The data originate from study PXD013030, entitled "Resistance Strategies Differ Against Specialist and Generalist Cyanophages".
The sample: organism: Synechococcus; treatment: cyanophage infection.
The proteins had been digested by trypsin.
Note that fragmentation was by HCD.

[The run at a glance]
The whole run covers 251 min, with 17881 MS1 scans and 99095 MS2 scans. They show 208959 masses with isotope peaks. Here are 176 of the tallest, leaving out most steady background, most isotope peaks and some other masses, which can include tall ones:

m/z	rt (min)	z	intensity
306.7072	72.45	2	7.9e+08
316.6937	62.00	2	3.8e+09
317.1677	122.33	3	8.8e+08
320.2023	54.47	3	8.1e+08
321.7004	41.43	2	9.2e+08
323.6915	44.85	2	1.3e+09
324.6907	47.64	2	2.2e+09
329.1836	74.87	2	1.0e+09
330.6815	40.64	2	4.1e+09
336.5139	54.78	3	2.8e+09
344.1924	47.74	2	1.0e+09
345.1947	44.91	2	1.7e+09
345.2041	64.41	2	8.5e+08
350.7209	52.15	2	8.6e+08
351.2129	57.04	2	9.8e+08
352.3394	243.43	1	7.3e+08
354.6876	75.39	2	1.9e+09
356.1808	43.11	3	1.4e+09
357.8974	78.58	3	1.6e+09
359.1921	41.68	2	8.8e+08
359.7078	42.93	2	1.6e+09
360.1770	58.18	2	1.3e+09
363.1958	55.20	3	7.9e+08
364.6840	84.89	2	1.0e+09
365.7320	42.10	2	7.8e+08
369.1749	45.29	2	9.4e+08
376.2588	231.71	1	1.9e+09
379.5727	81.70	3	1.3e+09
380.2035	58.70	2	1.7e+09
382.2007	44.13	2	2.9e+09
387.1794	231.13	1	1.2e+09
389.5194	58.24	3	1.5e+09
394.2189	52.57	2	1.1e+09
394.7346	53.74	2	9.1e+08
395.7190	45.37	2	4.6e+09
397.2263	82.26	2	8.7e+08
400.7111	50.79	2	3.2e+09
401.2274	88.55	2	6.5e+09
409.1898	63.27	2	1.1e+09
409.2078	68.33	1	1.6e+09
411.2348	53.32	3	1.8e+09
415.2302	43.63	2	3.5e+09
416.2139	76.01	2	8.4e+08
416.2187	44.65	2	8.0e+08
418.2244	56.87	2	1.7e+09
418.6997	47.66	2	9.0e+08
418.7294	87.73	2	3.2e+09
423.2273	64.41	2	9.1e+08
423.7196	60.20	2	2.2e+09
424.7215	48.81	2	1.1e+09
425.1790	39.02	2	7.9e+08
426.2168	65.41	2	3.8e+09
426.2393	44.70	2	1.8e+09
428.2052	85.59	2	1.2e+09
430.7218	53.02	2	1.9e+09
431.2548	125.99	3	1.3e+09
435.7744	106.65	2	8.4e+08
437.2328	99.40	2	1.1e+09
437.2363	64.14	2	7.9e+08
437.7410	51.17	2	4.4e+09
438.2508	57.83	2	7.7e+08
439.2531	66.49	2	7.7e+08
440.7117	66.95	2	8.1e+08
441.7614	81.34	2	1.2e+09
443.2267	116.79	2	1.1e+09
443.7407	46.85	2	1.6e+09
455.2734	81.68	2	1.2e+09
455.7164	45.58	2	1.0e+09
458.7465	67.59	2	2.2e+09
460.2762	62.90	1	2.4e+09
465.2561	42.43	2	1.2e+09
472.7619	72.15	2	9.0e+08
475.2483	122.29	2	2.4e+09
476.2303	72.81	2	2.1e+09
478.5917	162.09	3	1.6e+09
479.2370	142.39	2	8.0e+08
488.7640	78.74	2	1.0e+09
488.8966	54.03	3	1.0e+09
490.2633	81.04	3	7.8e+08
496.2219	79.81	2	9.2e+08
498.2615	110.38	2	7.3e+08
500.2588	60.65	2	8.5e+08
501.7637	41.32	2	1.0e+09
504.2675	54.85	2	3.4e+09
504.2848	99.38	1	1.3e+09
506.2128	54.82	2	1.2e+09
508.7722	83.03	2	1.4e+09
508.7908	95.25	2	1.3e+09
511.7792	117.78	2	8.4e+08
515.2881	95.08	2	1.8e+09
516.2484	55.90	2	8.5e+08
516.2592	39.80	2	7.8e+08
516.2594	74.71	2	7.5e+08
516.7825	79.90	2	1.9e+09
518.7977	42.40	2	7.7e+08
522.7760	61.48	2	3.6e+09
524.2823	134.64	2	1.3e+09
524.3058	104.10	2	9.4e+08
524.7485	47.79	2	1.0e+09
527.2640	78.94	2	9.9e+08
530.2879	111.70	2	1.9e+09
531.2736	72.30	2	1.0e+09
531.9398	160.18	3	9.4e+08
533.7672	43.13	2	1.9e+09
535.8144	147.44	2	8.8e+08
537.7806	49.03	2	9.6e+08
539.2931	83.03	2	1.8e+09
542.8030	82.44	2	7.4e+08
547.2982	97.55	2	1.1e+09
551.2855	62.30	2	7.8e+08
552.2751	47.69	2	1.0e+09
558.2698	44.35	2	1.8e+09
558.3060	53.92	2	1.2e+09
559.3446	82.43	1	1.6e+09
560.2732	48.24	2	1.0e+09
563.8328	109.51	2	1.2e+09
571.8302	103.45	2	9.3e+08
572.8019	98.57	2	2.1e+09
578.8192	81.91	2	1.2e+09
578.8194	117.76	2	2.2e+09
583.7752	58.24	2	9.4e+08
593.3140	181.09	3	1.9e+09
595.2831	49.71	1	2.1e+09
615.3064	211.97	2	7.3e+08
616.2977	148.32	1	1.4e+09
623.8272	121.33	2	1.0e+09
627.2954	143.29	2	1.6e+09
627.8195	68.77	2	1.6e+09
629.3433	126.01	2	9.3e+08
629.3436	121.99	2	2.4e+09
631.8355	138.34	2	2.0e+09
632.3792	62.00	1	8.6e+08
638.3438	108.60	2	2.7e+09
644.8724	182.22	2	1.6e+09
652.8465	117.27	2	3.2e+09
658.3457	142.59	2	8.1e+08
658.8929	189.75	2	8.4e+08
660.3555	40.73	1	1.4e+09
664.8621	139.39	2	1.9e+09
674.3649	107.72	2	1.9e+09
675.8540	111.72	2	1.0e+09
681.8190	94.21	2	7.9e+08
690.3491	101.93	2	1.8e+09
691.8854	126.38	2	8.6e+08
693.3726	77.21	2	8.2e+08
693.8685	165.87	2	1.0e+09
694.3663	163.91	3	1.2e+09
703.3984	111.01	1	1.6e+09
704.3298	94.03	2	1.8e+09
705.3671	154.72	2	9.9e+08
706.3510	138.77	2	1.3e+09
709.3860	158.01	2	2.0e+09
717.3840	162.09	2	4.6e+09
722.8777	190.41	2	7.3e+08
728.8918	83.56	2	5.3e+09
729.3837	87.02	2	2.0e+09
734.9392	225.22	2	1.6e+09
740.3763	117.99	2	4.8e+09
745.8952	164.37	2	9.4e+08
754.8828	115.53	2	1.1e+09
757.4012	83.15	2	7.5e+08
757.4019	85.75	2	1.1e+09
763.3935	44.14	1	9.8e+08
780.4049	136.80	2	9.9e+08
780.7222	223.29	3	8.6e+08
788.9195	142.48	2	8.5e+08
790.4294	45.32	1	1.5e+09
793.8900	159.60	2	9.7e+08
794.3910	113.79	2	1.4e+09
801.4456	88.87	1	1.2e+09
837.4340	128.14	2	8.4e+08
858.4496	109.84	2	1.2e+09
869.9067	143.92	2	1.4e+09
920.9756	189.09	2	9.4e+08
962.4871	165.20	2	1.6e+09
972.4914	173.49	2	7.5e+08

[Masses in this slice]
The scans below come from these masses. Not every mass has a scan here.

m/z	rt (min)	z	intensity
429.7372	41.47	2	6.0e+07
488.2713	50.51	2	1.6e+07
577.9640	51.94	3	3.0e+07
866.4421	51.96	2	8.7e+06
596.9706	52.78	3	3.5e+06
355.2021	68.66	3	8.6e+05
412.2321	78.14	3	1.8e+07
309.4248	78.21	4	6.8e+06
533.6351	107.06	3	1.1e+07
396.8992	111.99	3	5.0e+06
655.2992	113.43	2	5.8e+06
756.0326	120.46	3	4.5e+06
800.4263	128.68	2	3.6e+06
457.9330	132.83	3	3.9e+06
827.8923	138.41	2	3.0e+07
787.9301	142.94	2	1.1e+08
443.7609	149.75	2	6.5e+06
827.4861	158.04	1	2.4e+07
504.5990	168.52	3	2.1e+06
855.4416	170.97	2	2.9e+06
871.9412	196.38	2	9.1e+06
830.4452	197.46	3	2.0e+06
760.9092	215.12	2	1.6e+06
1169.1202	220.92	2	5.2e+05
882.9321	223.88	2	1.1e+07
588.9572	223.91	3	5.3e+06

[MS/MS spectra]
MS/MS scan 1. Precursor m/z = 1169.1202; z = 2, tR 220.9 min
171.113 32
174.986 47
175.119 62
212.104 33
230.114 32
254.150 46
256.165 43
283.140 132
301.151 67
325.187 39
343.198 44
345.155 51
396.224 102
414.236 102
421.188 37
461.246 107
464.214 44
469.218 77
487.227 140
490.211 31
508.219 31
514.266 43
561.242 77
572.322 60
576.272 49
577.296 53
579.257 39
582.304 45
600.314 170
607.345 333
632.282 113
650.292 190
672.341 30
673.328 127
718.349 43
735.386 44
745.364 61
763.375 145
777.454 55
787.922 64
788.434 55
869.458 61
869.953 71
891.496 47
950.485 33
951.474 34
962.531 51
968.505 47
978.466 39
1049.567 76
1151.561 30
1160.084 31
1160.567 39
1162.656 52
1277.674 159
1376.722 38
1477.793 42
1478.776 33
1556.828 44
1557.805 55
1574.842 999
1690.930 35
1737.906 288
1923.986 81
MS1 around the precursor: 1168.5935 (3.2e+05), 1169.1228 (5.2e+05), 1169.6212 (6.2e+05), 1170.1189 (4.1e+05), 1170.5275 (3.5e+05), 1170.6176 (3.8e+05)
Candidate: AAISAWYPTVDLSANGLPSYLK
Conf.: 0.90
Other candidates: none
Assignments:
171.113  internal-GL
256.165  b3
325.187  b4-H2O
343.198  b4
345.155  internal-SAW
396.224  b5-H2O
414.236  b5
421.188  internal-AWY
508.219  internal-SAWY
572.322  a6
582.304  b6-H2O
600.314  b6
607.345  y5
735.386  a7
745.364  b7-H2O
763.375  b7
777.454  y7
787.922  y15++
869.458  y16++
869.953  y16++ isotope
891.496  y8
962.531  y9
1049.567  y10
1162.656  y11
1277.674  y12
1477.793  y14
1556.828  y15-H2O
1557.805  y15-NH3
1574.842  y15
1737.906  y16
1923.986  y17

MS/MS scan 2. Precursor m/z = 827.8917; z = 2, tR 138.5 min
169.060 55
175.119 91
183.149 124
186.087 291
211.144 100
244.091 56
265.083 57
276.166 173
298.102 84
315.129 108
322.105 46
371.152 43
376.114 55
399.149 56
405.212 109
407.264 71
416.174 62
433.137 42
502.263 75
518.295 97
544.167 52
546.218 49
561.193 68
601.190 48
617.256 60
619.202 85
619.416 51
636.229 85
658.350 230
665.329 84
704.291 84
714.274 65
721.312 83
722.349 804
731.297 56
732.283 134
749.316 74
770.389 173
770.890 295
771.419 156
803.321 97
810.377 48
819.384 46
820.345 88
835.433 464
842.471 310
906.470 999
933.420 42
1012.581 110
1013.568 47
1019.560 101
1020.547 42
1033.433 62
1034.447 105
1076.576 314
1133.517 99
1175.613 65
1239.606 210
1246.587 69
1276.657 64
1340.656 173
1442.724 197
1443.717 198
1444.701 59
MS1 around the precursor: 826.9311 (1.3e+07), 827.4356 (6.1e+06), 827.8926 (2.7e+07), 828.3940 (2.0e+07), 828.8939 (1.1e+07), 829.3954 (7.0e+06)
Candidate: no reliable match

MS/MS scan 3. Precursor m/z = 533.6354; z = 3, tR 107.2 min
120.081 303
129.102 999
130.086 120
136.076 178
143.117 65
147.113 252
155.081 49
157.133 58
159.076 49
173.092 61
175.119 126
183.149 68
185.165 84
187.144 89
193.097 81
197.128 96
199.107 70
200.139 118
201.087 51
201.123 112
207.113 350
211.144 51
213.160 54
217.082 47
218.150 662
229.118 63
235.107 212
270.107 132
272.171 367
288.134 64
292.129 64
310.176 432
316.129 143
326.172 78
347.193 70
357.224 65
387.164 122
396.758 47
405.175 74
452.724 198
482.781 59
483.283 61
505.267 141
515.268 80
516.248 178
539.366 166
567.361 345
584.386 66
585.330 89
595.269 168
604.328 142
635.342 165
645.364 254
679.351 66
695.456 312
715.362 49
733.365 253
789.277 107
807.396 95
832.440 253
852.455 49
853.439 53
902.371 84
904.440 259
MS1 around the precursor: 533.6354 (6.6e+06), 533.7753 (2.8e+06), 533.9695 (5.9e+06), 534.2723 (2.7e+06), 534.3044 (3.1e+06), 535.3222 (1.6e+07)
Candidate: RLSPIKPGDPIDYK
Conf.: 0.99
Other candidates: none
Assignments:
129.102  y1-H2O
130.086  y1-NH3
136.076  imm Y
147.113  y1
270.107  internal-PGD
310.176  y2
326.172  internal-DPI
357.224  b3
396.758  b7++
452.724  y8++
482.781  b9++
483.283  b9++ isotope
539.366  a5
567.361  b5
595.269  internal-PGDPID
635.342  y5
645.364  b12++
695.456  b6
904.440  y8

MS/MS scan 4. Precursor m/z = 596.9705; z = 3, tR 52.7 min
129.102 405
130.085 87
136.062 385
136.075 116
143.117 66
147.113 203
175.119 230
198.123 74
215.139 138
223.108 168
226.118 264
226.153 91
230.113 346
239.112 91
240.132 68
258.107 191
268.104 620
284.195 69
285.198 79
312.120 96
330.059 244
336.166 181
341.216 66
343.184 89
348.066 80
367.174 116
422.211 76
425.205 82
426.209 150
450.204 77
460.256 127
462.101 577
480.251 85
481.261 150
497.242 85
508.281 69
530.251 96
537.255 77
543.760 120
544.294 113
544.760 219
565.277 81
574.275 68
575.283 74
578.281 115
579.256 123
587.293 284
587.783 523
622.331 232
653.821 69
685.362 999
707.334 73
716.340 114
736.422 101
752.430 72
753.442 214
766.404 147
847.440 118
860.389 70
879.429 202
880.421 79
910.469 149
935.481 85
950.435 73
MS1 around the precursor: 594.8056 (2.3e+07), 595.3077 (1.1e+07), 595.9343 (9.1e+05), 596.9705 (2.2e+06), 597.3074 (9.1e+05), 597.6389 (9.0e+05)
Candidate: (+57.02)-AEPKPNANPQPQPTSR
Conf.: 0.25
Other candidates: AE(+57.02)PKPNANPQPQPTSR (0.10)
The peaks do not settle the modification site.
Assignments under the best match:
175.119  y1
230.113  a2
258.107  b2
343.184  y6++
460.256  y4
622.331  internal-PKPNAN
653.821  y12++
685.362  y6
766.404  y14++
879.429  b8
910.469  y8

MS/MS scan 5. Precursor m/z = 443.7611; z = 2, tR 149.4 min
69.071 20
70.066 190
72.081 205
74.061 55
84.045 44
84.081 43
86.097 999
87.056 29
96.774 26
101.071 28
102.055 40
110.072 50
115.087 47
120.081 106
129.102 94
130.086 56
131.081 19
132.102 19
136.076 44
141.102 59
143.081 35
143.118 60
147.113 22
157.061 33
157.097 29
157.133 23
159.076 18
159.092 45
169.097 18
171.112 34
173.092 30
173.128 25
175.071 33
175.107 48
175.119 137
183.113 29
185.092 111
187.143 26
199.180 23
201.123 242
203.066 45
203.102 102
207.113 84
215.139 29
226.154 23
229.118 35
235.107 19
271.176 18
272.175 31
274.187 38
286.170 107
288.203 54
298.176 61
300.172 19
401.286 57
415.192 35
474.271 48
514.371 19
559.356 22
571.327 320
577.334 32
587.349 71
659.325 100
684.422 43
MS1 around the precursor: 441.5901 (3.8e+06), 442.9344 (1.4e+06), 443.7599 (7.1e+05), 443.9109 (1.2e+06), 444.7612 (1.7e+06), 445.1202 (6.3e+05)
Candidate: IWIEGLR
Conf.: 0.80
Other candidates: none
Assignments:
84.045  imm E-H2O
86.097  imm L/I
102.055  imm E
159.092  imm W
175.119  y1
271.176  y2-NH3
272.175  a2
288.203  y2
300.172  b2
474.271  y4
587.349  y5

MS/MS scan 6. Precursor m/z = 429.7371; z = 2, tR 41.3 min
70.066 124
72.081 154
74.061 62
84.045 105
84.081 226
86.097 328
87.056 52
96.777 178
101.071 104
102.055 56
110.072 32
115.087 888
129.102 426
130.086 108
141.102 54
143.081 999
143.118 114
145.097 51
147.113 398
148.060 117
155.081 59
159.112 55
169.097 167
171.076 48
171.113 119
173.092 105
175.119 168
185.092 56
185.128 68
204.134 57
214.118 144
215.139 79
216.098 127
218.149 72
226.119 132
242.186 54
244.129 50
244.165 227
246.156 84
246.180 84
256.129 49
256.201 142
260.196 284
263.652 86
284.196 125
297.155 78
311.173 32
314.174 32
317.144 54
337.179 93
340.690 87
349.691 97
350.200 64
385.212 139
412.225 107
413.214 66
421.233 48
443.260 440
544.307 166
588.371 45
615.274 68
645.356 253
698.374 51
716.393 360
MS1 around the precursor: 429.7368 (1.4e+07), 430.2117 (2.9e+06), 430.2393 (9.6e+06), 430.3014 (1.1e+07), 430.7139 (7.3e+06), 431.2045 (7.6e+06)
Candidate: AAATTPQAK
Conf.: 0.99
Other candidates: none
Assignments:
70.066  imm P
74.061  imm T
84.045  imm Q-NH3
84.081  imm K-NH3
101.071  imm Q
115.087  a2
129.102  y1-H2O
130.086  y1-NH3
143.081  b2
145.097  internal-AT-CO
147.113  y1
155.081  internal-AT-H2O
173.092  internal-AT
214.118  b3
218.149  y2
226.119  internal-PQ
244.129  internal-AAT
263.652  y5-H2O++
297.155  b4-H2O
314.174  y6-H2O++
349.691  y7-H2O++
385.212  y8-H2O++
443.260  y4
544.307  y5
645.356  y6
716.393  y7

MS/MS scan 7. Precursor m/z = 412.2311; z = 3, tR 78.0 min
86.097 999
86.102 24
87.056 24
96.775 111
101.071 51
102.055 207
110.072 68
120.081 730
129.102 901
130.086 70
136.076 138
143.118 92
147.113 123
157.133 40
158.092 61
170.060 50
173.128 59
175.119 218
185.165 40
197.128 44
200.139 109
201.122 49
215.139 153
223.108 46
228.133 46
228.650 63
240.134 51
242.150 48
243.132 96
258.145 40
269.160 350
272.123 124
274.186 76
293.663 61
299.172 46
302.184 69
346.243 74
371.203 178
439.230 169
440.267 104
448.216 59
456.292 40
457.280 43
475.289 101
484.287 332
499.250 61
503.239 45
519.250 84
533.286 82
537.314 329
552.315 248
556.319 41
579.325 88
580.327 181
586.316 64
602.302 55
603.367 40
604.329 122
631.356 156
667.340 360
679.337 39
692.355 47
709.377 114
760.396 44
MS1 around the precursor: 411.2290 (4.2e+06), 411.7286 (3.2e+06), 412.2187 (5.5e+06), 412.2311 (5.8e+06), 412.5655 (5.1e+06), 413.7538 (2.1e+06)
Candidate: VRDLFEEAKK
Conf.: 0.99
Other candidates: none
Assignments:
86.097  imm L/I
102.055  imm E
120.081  b2-NH3++
129.102  y1-H2O
130.086  y1-NH3
147.113  y1
293.663  y5-H2O++
346.243  y3
371.203  b3
456.292  a4
457.280  y4-H2O
475.289  y4
484.287  b4
586.316  y5-H2O
604.329  y5
631.356  b5
760.396  b6

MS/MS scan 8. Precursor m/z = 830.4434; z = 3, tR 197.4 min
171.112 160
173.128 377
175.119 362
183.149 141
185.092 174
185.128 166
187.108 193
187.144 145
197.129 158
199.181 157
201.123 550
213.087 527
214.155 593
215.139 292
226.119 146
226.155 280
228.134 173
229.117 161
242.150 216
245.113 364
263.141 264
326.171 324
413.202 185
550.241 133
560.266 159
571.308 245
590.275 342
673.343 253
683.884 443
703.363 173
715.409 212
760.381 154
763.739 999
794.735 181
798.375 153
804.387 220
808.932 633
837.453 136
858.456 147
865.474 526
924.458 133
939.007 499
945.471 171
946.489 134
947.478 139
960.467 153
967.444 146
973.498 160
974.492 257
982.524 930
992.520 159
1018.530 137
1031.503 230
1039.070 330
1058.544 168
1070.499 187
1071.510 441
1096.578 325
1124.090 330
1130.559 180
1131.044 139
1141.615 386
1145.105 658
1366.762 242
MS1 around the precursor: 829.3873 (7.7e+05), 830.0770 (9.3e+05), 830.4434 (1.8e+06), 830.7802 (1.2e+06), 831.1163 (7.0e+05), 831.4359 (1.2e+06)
Candidate: LSPDLSFLSYPKPQLEEVAVEK
Conf.: 0.90
Other candidates: none
Assignments:
173.128  a2
201.123  b2
326.171  internal-PDL
413.202  b4
571.308  y10++
683.884  y12++
760.381  b7
763.739  y20+++
808.932  y14++
865.474  y15++
939.007  y16++
982.524  y17++
1039.070  y18++
1096.578  y19++
1141.615  y10
1145.105  y20++
1366.762  y12

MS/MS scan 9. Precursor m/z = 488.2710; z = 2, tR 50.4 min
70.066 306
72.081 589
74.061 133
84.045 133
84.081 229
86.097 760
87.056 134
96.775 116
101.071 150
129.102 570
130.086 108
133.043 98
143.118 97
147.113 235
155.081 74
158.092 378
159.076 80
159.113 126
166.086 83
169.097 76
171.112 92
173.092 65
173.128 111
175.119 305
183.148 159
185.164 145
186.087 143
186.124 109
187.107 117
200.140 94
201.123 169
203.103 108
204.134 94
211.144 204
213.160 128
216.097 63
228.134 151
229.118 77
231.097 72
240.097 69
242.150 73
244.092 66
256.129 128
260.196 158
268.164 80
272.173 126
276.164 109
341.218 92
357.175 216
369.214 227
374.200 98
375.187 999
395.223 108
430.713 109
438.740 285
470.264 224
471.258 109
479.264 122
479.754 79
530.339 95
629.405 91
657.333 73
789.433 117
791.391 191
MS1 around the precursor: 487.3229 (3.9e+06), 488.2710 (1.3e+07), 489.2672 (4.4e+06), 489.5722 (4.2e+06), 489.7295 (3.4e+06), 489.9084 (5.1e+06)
Candidate: VSC(+57.02)VLNKR
Conf.: 0.90
Other candidates: none
Assignments:
72.081  imm V
84.081  imm K-NH3
86.097  imm L/I
87.056  imm N
133.043  imm C(cam)
158.092  y1-NH3
159.113  a2
169.097  b2-H2O
175.119  y1
187.107  b2
395.223  y6++
438.740  y7++
479.264  precursor-H2O++
479.754  precursor-NH3++
530.339  y4
629.405  y5
789.433  y6

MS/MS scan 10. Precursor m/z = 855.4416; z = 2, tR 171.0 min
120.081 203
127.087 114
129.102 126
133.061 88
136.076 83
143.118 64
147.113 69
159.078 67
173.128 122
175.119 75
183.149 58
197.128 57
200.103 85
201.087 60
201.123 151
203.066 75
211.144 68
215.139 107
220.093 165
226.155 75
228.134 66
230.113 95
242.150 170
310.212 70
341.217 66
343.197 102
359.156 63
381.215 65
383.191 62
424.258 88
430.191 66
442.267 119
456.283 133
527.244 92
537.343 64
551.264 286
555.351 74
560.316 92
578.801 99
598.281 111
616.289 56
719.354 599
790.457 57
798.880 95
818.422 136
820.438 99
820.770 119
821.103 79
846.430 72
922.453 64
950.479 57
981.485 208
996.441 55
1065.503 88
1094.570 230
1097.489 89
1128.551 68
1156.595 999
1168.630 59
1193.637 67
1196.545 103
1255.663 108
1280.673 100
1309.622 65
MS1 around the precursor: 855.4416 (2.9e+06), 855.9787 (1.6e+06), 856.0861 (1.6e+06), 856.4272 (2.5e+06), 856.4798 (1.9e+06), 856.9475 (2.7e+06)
Candidate: TGAEASVIYVPAPFC(+57.02)K
Conf.: 0.90
Other candidates: none
Assignments:
120.081  imm F
129.102  y1-H2O
136.076  imm Y
147.113  y1
159.078  b2
230.113  b3
359.156  b4
430.191  b5
551.264  y4
598.281  b7-H2O
616.289  b7
719.354  y6
818.422  y7
846.430  precursor-H2O++
981.485  y8
1094.570  y9
1193.637  y10
1280.673  y11

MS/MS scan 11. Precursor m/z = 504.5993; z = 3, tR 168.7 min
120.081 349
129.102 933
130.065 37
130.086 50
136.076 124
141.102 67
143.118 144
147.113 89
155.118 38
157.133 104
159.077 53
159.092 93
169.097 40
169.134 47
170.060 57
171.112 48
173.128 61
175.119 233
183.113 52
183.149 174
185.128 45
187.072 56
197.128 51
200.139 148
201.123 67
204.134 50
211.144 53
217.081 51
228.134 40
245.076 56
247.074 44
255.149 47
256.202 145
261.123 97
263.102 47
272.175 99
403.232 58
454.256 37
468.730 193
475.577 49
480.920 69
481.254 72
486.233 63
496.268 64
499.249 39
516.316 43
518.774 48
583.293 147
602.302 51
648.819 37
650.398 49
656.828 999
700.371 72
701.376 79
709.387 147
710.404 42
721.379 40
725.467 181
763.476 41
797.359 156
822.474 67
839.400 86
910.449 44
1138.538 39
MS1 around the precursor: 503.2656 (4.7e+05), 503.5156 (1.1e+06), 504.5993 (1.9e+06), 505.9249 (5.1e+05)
Candidate: AKFEELAANLIDR, carrying a sodium ion in place of a proton (+21.982 Da) at an undetermined site
Conf.: 0.90
Other candidates: none
Assignments:
120.081  imm F
175.119  y1
183.113  b2-NH3
200.139  b2
403.232  y3
480.920  y12+++
481.254  y12+++ isotope
516.316  y4
518.774  y9++
583.293  y10++
656.828  y11++

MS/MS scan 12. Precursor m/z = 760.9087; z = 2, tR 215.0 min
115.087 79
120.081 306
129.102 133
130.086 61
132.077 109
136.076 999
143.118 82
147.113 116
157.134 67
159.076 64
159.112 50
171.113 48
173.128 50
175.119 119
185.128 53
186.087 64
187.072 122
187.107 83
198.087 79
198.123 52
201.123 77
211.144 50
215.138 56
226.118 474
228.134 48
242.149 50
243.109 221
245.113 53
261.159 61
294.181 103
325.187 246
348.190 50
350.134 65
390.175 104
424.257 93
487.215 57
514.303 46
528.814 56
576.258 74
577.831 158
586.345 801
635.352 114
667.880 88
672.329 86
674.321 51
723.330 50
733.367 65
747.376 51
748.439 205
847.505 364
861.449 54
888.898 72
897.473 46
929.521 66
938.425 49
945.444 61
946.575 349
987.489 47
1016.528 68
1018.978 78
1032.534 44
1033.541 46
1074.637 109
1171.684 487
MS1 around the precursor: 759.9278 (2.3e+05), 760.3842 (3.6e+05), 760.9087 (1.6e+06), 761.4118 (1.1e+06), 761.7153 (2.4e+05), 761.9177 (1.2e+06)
Candidate: DAYPQVVLNNLFK
Conf.: 0.99
Other candidates: none
Assignments:
120.081  imm F
129.102  y1-H2O
130.086  y1-NH3
136.076  imm Y
147.113  y1
159.076  a2
187.072  b2
198.123  internal-PQ-CO
226.118  internal-PQ
228.134  internal-QV
261.159  internal-LF
294.181  y2
325.187  internal-PQV
350.134  b3
424.257  y7++
577.831  y10-NH3++
586.345  y10++
635.352  y5
667.880  y11++
674.321  b6
748.439  y6
847.505  y7
946.575  y8
1074.637  y9
1171.684  y10

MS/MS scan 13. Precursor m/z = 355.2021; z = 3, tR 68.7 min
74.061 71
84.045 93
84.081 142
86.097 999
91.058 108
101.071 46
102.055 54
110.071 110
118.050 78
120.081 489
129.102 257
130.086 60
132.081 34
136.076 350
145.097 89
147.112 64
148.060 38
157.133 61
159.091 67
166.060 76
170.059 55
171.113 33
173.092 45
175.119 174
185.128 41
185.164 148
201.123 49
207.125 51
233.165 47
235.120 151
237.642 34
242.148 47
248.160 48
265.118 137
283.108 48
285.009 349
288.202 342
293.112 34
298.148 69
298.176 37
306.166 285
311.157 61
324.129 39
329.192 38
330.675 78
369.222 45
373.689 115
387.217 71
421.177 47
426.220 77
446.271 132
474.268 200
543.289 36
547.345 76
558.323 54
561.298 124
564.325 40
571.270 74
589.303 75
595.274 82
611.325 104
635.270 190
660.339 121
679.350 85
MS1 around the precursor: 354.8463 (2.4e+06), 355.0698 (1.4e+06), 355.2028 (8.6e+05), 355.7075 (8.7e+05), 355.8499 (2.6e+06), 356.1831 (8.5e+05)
Candidate: VITADGGFRK
Conf.: 0.35
Other candidates: none
Assignments:
74.061  y1++
84.081  imm K-NH3
86.097  imm L/I
120.081  imm F
129.102  y1-H2O
130.086  y1-NH3
147.112  y1
185.164  a2
426.220  y8++
564.325  y5
679.350  y6

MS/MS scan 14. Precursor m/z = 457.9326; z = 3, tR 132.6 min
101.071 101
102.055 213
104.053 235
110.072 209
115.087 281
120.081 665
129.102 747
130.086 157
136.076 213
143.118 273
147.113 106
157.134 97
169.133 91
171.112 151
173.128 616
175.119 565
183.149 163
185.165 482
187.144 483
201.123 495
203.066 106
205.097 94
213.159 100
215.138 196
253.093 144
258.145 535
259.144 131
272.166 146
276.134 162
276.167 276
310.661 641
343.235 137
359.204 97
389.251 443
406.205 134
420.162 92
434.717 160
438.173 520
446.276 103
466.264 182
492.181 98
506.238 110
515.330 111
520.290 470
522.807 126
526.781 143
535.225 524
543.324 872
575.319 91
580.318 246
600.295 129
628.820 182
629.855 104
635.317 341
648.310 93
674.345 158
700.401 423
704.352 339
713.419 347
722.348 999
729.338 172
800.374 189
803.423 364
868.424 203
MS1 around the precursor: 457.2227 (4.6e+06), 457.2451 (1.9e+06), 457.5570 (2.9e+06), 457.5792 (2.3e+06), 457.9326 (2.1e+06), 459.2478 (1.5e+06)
Candidate: LVDLKVEEASLR
Conf.: 0.99
Other candidates: none
Assignments:
102.055  imm E
175.119  y1
185.165  a2
213.159  b2
446.276  y4
466.264  y8++
522.807  y9++
575.319  y5
580.318  y10++
629.855  y11++
704.352  y6
803.423  y7
Probably mixed in: ANHDPISDMLTR, 3+, precursor 457.22. Ions: y2 276.167, y3 389.251, b4 438.173, y4 520.290, b5 535.225, y5 635.317, b6 648.310, y6 722.348

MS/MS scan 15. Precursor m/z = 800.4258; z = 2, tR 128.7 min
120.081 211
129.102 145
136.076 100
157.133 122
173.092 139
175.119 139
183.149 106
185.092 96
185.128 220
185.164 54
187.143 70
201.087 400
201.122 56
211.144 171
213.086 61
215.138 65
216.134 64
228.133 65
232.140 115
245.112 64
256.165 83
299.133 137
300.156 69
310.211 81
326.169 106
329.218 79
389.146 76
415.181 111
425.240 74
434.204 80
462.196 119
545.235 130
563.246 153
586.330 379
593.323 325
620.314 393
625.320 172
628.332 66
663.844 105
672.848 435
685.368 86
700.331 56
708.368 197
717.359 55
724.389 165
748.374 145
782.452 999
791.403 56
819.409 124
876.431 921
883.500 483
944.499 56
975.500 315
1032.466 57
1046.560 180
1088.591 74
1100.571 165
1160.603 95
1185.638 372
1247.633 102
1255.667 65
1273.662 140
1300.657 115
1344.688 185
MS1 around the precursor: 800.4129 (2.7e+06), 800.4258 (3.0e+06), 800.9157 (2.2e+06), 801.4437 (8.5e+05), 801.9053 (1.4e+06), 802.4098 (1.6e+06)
Candidate: ALAPSNYTPVPSAVGR
Conf.: 0.99
Other candidates: none
Assignments:
136.076  imm Y
157.133  a2
175.119  y1
185.128  b2
228.133  internal-AVG
232.140  y2
256.165  b3
299.133  internal-PSN
462.196  internal-PSNY
563.246  internal-PSNYT
586.330  y6
663.844  y13-H2O++
672.848  y13++
700.331  b7-NH3
708.368  y14++
717.359  b7
782.452  y8
883.500  y9
1046.560  y10
1160.603  y11
1247.633  y12
1344.688  y13

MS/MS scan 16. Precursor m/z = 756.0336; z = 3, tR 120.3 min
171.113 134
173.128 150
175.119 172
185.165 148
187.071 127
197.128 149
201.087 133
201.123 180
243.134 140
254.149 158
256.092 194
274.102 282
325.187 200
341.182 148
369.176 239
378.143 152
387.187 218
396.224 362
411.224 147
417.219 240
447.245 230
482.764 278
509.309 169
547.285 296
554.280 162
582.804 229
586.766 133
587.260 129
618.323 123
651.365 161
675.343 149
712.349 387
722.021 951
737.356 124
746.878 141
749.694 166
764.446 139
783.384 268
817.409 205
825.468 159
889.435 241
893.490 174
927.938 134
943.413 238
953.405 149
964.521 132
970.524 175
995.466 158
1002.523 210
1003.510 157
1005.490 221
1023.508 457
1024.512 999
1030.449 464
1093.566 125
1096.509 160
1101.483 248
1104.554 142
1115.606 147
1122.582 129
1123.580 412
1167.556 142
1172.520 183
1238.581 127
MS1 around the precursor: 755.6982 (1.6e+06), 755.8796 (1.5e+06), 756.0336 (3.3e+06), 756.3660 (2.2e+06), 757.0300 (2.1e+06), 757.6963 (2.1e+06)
Candidate: GRPTPAALEAEAASC(+57.02)AGTHGQGR picked at isotope +1
Conf.: 0.99
Other candidates: none
Assignments:
175.119  y1
341.182  internal-TPAA
417.219  y4
447.245  b9++
482.764  b10++
547.285  b11++
554.280  y5
582.804  b12++
586.766  y12++
618.323  b13++
651.365  b7
712.349  y7
749.694  precursor-H2O+++
764.446  b8
783.384  y8
893.490  b9
943.413  y9
964.521  b10
1030.449  y10
1093.566  b11
1101.483  y11
1172.520  y12

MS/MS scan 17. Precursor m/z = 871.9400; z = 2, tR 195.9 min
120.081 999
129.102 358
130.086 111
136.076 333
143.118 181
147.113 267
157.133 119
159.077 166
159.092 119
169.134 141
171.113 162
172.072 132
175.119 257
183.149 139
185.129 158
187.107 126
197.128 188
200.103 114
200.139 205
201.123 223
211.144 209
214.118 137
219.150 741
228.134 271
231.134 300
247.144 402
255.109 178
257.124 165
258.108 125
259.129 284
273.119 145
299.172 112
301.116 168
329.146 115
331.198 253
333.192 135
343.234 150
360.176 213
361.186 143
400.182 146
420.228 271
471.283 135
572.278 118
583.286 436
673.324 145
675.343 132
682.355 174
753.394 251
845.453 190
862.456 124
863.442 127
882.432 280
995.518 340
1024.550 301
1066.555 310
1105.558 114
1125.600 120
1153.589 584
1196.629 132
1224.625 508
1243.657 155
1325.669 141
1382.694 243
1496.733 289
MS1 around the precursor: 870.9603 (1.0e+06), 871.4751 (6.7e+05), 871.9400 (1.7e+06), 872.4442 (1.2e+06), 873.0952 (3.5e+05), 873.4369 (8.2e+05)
Candidate: FVNGTASALEAVYSWK
Conf.: 0.99
Other candidates: none
Assignments:
120.081  imm F
129.102  y1-H2O
130.086  y1-NH3
136.076  imm Y
143.118  internal-AV-CO
147.113  y1
157.133  internal-AL-CO
159.077  internal-GT
159.092  imm W
171.113  internal-AV
172.072  internal-NG
185.129  internal-AL
214.118  internal-VN
219.150  a2
247.144  b2
255.109  internal-NGT-H2O
273.119  internal-NGT
333.192  y2
361.186  b3
420.228  y3
572.278  b6-H2O
583.286  y4
682.355  y5
753.394  y6
882.432  y7
995.518  y8
1066.555  y9
1153.589  y10
1224.625  y11
1325.669  y12
1382.694  y13
1496.733  y14

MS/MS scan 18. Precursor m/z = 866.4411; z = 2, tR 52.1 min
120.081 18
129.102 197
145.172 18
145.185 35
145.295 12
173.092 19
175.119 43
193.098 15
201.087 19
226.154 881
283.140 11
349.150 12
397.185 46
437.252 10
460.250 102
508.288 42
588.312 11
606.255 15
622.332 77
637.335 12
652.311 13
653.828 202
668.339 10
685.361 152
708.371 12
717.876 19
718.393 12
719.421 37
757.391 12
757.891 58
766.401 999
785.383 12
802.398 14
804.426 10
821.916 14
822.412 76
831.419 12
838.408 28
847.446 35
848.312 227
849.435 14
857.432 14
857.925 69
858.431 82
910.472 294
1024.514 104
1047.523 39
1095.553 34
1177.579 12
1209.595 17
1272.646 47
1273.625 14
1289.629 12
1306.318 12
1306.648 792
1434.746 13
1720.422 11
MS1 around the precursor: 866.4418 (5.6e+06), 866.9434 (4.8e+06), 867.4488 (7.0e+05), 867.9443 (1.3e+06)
Candidate: AEPKPNANPQPQPTSR
Conf.: 0.99
Other candidates: none
Assignments:
173.092  a2
175.119  y1
201.087  b2
226.154  internal-PK
283.140  internal-PNA
397.185  internal-PNAN
437.252  internal-PKPN
460.250  y4
508.288  internal-PKPNA
588.312  y5
622.332  internal-PKPNAN
637.335  b6
653.828  y12++
668.339  y6-NH3
685.361  y6
708.371  b7
717.876  y13++
757.391  y14-H2O++
757.891  y14-NH3++
766.401  y14++
821.916  y15-H2O++
822.412  b8
857.432  precursor-H2O++
857.925  precursor-NH3++
858.431  precursor-NH3++ isotope
910.472  y8
1024.514  y9
1047.523  b10
1095.553  y10
1209.595  y11
1289.629  y12-NH3
1306.648  y12
1434.746  y13

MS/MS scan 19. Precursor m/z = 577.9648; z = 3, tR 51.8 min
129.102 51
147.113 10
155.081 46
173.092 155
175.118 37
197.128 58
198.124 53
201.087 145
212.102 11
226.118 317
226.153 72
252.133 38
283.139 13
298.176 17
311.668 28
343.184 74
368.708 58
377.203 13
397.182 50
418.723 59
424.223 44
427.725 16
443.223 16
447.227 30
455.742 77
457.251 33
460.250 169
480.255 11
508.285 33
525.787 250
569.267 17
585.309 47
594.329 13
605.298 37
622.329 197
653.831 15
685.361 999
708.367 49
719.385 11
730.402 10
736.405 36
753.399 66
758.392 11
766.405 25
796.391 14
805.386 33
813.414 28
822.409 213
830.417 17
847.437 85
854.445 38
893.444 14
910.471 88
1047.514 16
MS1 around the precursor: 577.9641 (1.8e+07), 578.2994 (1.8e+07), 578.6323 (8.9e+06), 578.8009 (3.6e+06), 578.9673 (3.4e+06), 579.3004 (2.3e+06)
The same neutral mass as scan 18, in a different charge state and at about the same time. Shared peaks include scan 18's b8, b10, y1, y4, y6, y8, y12++ and y14++.
Candidate: AEPKPNANPQPQPTSR
Conf.: 0.99
Other candidates: none
Assignments:
173.092  a2
175.118  y1
198.124  internal-PQ-CO
201.087  b2
212.102  internal-PN
226.118  internal-PQ
226.153  internal-PK
283.139  internal-PNA
343.184  y6++
397.182  internal-PNAN
443.223  y4-NH3
447.227  y8-NH3++
455.742  y8++
460.250  y4
508.285  internal-PKPNA
605.298  y11++
622.329  internal-PKPNAN
653.831  y12++
685.361  y6
708.367  b7
766.405  y14++
796.391  y7-NH3
805.386  b8-NH3
813.414  y7
822.409  b8
893.444  y8-NH3
910.471  y8
1047.514  b10

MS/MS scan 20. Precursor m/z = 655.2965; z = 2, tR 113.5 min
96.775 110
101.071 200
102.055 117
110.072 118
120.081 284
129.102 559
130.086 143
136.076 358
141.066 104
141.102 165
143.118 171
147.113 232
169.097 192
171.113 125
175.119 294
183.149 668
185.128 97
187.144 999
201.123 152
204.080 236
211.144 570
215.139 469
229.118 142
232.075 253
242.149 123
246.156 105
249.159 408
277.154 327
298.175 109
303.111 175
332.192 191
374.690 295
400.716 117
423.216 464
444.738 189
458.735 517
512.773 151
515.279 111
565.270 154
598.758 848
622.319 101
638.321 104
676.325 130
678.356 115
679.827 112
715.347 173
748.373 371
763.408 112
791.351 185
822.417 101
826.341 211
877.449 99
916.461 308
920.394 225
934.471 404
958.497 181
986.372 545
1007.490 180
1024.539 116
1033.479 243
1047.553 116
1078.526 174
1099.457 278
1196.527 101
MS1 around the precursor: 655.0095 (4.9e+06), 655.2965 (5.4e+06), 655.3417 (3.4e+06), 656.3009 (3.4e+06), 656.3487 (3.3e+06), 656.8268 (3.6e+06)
Candidate: LPLC(+57.02)AEMC(+57.02)STK
Conf.: 0.90
Other candidates: none
Assignments:
102.055  imm E
129.102  y1-H2O
130.086  y1-NH3
147.113  y1
183.149  a2
211.144  b2
598.758  y10++
826.341  y7
986.372  y8
1099.457  y9

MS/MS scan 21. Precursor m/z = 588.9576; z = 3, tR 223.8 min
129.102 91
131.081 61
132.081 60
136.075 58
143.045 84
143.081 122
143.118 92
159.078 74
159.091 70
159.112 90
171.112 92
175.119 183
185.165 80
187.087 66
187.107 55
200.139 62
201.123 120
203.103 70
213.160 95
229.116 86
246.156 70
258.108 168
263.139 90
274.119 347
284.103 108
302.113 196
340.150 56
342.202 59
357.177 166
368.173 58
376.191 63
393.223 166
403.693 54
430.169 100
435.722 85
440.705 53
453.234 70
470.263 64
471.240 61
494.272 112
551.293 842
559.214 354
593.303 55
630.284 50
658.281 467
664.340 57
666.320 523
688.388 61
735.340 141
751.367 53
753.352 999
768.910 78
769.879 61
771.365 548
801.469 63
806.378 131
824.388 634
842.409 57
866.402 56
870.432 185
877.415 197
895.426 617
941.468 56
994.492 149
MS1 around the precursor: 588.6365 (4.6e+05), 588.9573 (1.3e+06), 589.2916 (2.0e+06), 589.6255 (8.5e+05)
Candidate: DWQEVLVAASDGTFAR
Conf.: 0.99
Other candidates: none
Assignments:
143.081  internal-AA
143.118  internal-VA-CO
159.091  imm W
171.112  internal-VA
175.119  y1
185.165  internal-VL-CO
201.123  internal-EV-CO
213.160  internal-VL
229.116  internal-EV
246.156  y2
258.108  internal-QE
274.119  a2
284.103  b2-H2O
302.113  b2
342.202  internal-EVL
357.177  internal-QEV
368.173  y7-H2O++
393.223  y3
403.693  y8-H2O++
430.169  b3
470.263  internal-QEVL
494.272  y4
551.293  y5
559.214  b4
630.284  a5
658.281  b5
666.320  y6
735.340  y7-H2O
753.352  y7
771.365  b6
806.378  y8-H2O
824.388  y8
870.432  b7
877.415  y9-H2O
895.426  y9
941.468  b8
994.492  y10

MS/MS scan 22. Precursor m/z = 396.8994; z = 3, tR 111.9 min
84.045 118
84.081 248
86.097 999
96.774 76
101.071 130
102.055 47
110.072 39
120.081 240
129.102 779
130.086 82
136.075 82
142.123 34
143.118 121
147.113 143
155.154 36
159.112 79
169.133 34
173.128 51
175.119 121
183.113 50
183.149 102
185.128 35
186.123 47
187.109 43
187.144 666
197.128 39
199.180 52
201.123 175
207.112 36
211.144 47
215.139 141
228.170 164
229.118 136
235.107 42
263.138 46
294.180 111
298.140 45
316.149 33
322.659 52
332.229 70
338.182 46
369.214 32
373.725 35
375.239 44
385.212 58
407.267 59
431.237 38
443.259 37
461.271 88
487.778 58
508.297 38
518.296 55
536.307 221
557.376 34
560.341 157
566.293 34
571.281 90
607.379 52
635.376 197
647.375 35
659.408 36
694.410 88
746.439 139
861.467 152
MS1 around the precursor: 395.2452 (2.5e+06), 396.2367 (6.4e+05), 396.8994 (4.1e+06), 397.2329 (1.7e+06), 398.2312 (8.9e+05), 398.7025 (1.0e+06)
Candidate: TIIDSVVEGKK
Conf.: 0.99
Other candidates: none
Assignments:
84.045  imm E-H2O
84.081  imm K-NH3
86.097  imm L/I
102.055  imm E
129.102  y1-H2O
130.086  y1-NH3
147.113  y1
187.144  a2
197.128  b2-H2O
215.139  b2
298.140  internal-IDS-H2O
316.149  internal-IDS
332.229  y3
373.725  y7++
431.237  y8++
443.259  y4-H2O
461.271  y4
487.778  y9++
560.341  y5
659.408  y6
746.439  y7
861.467  y8

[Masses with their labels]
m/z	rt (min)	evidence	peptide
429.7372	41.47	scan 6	AAATTPQAK
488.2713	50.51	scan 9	VSC(+57.02)VLNKR
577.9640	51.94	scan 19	AEPKPNANPQPQPTSR
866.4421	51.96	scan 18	AEPKPNANPQPQPTSR
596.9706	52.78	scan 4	(+57.02)-AEPKPNANPQPQPTSR (only a guess)
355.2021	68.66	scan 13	VITADGGFRK (only a guess)
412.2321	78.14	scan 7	VRDLFEEAKK
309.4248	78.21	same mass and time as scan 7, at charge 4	VRDLFEEAKK
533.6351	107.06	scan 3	RLSPIKPGDPIDYK
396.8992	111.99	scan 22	TIIDSVVEGKK
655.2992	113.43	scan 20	LPLC(+57.02)AEMC(+57.02)STK
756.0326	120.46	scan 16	GRPTPAALEAEAASC(+57.02)AGTHGQGR picked at isotope +1
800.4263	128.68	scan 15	ALAPSNYTPVPSAVGR
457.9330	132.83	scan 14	LVDLKVEEASLR
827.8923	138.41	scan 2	no label
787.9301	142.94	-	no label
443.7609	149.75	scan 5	IWIEGLR (uncertain)
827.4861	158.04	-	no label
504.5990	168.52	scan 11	AKFEELAANLIDR + a sodium ion in place of a proton (+21.982 Da) (site open)
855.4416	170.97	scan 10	TGAEASVIYVPAPFC(+57.02)K
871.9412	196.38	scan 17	FVNGTASALEAVYSWK
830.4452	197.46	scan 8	LSPDLSFLSYPKPQLEEVAVEK
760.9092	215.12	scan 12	DAYPQVVLNNLFK
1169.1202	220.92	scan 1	AAISAWYPTVDLSANGLPSYLK
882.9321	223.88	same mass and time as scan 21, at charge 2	DWQEVLVAASDGTFAR
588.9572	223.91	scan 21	DWQEVLVAASDGTFAR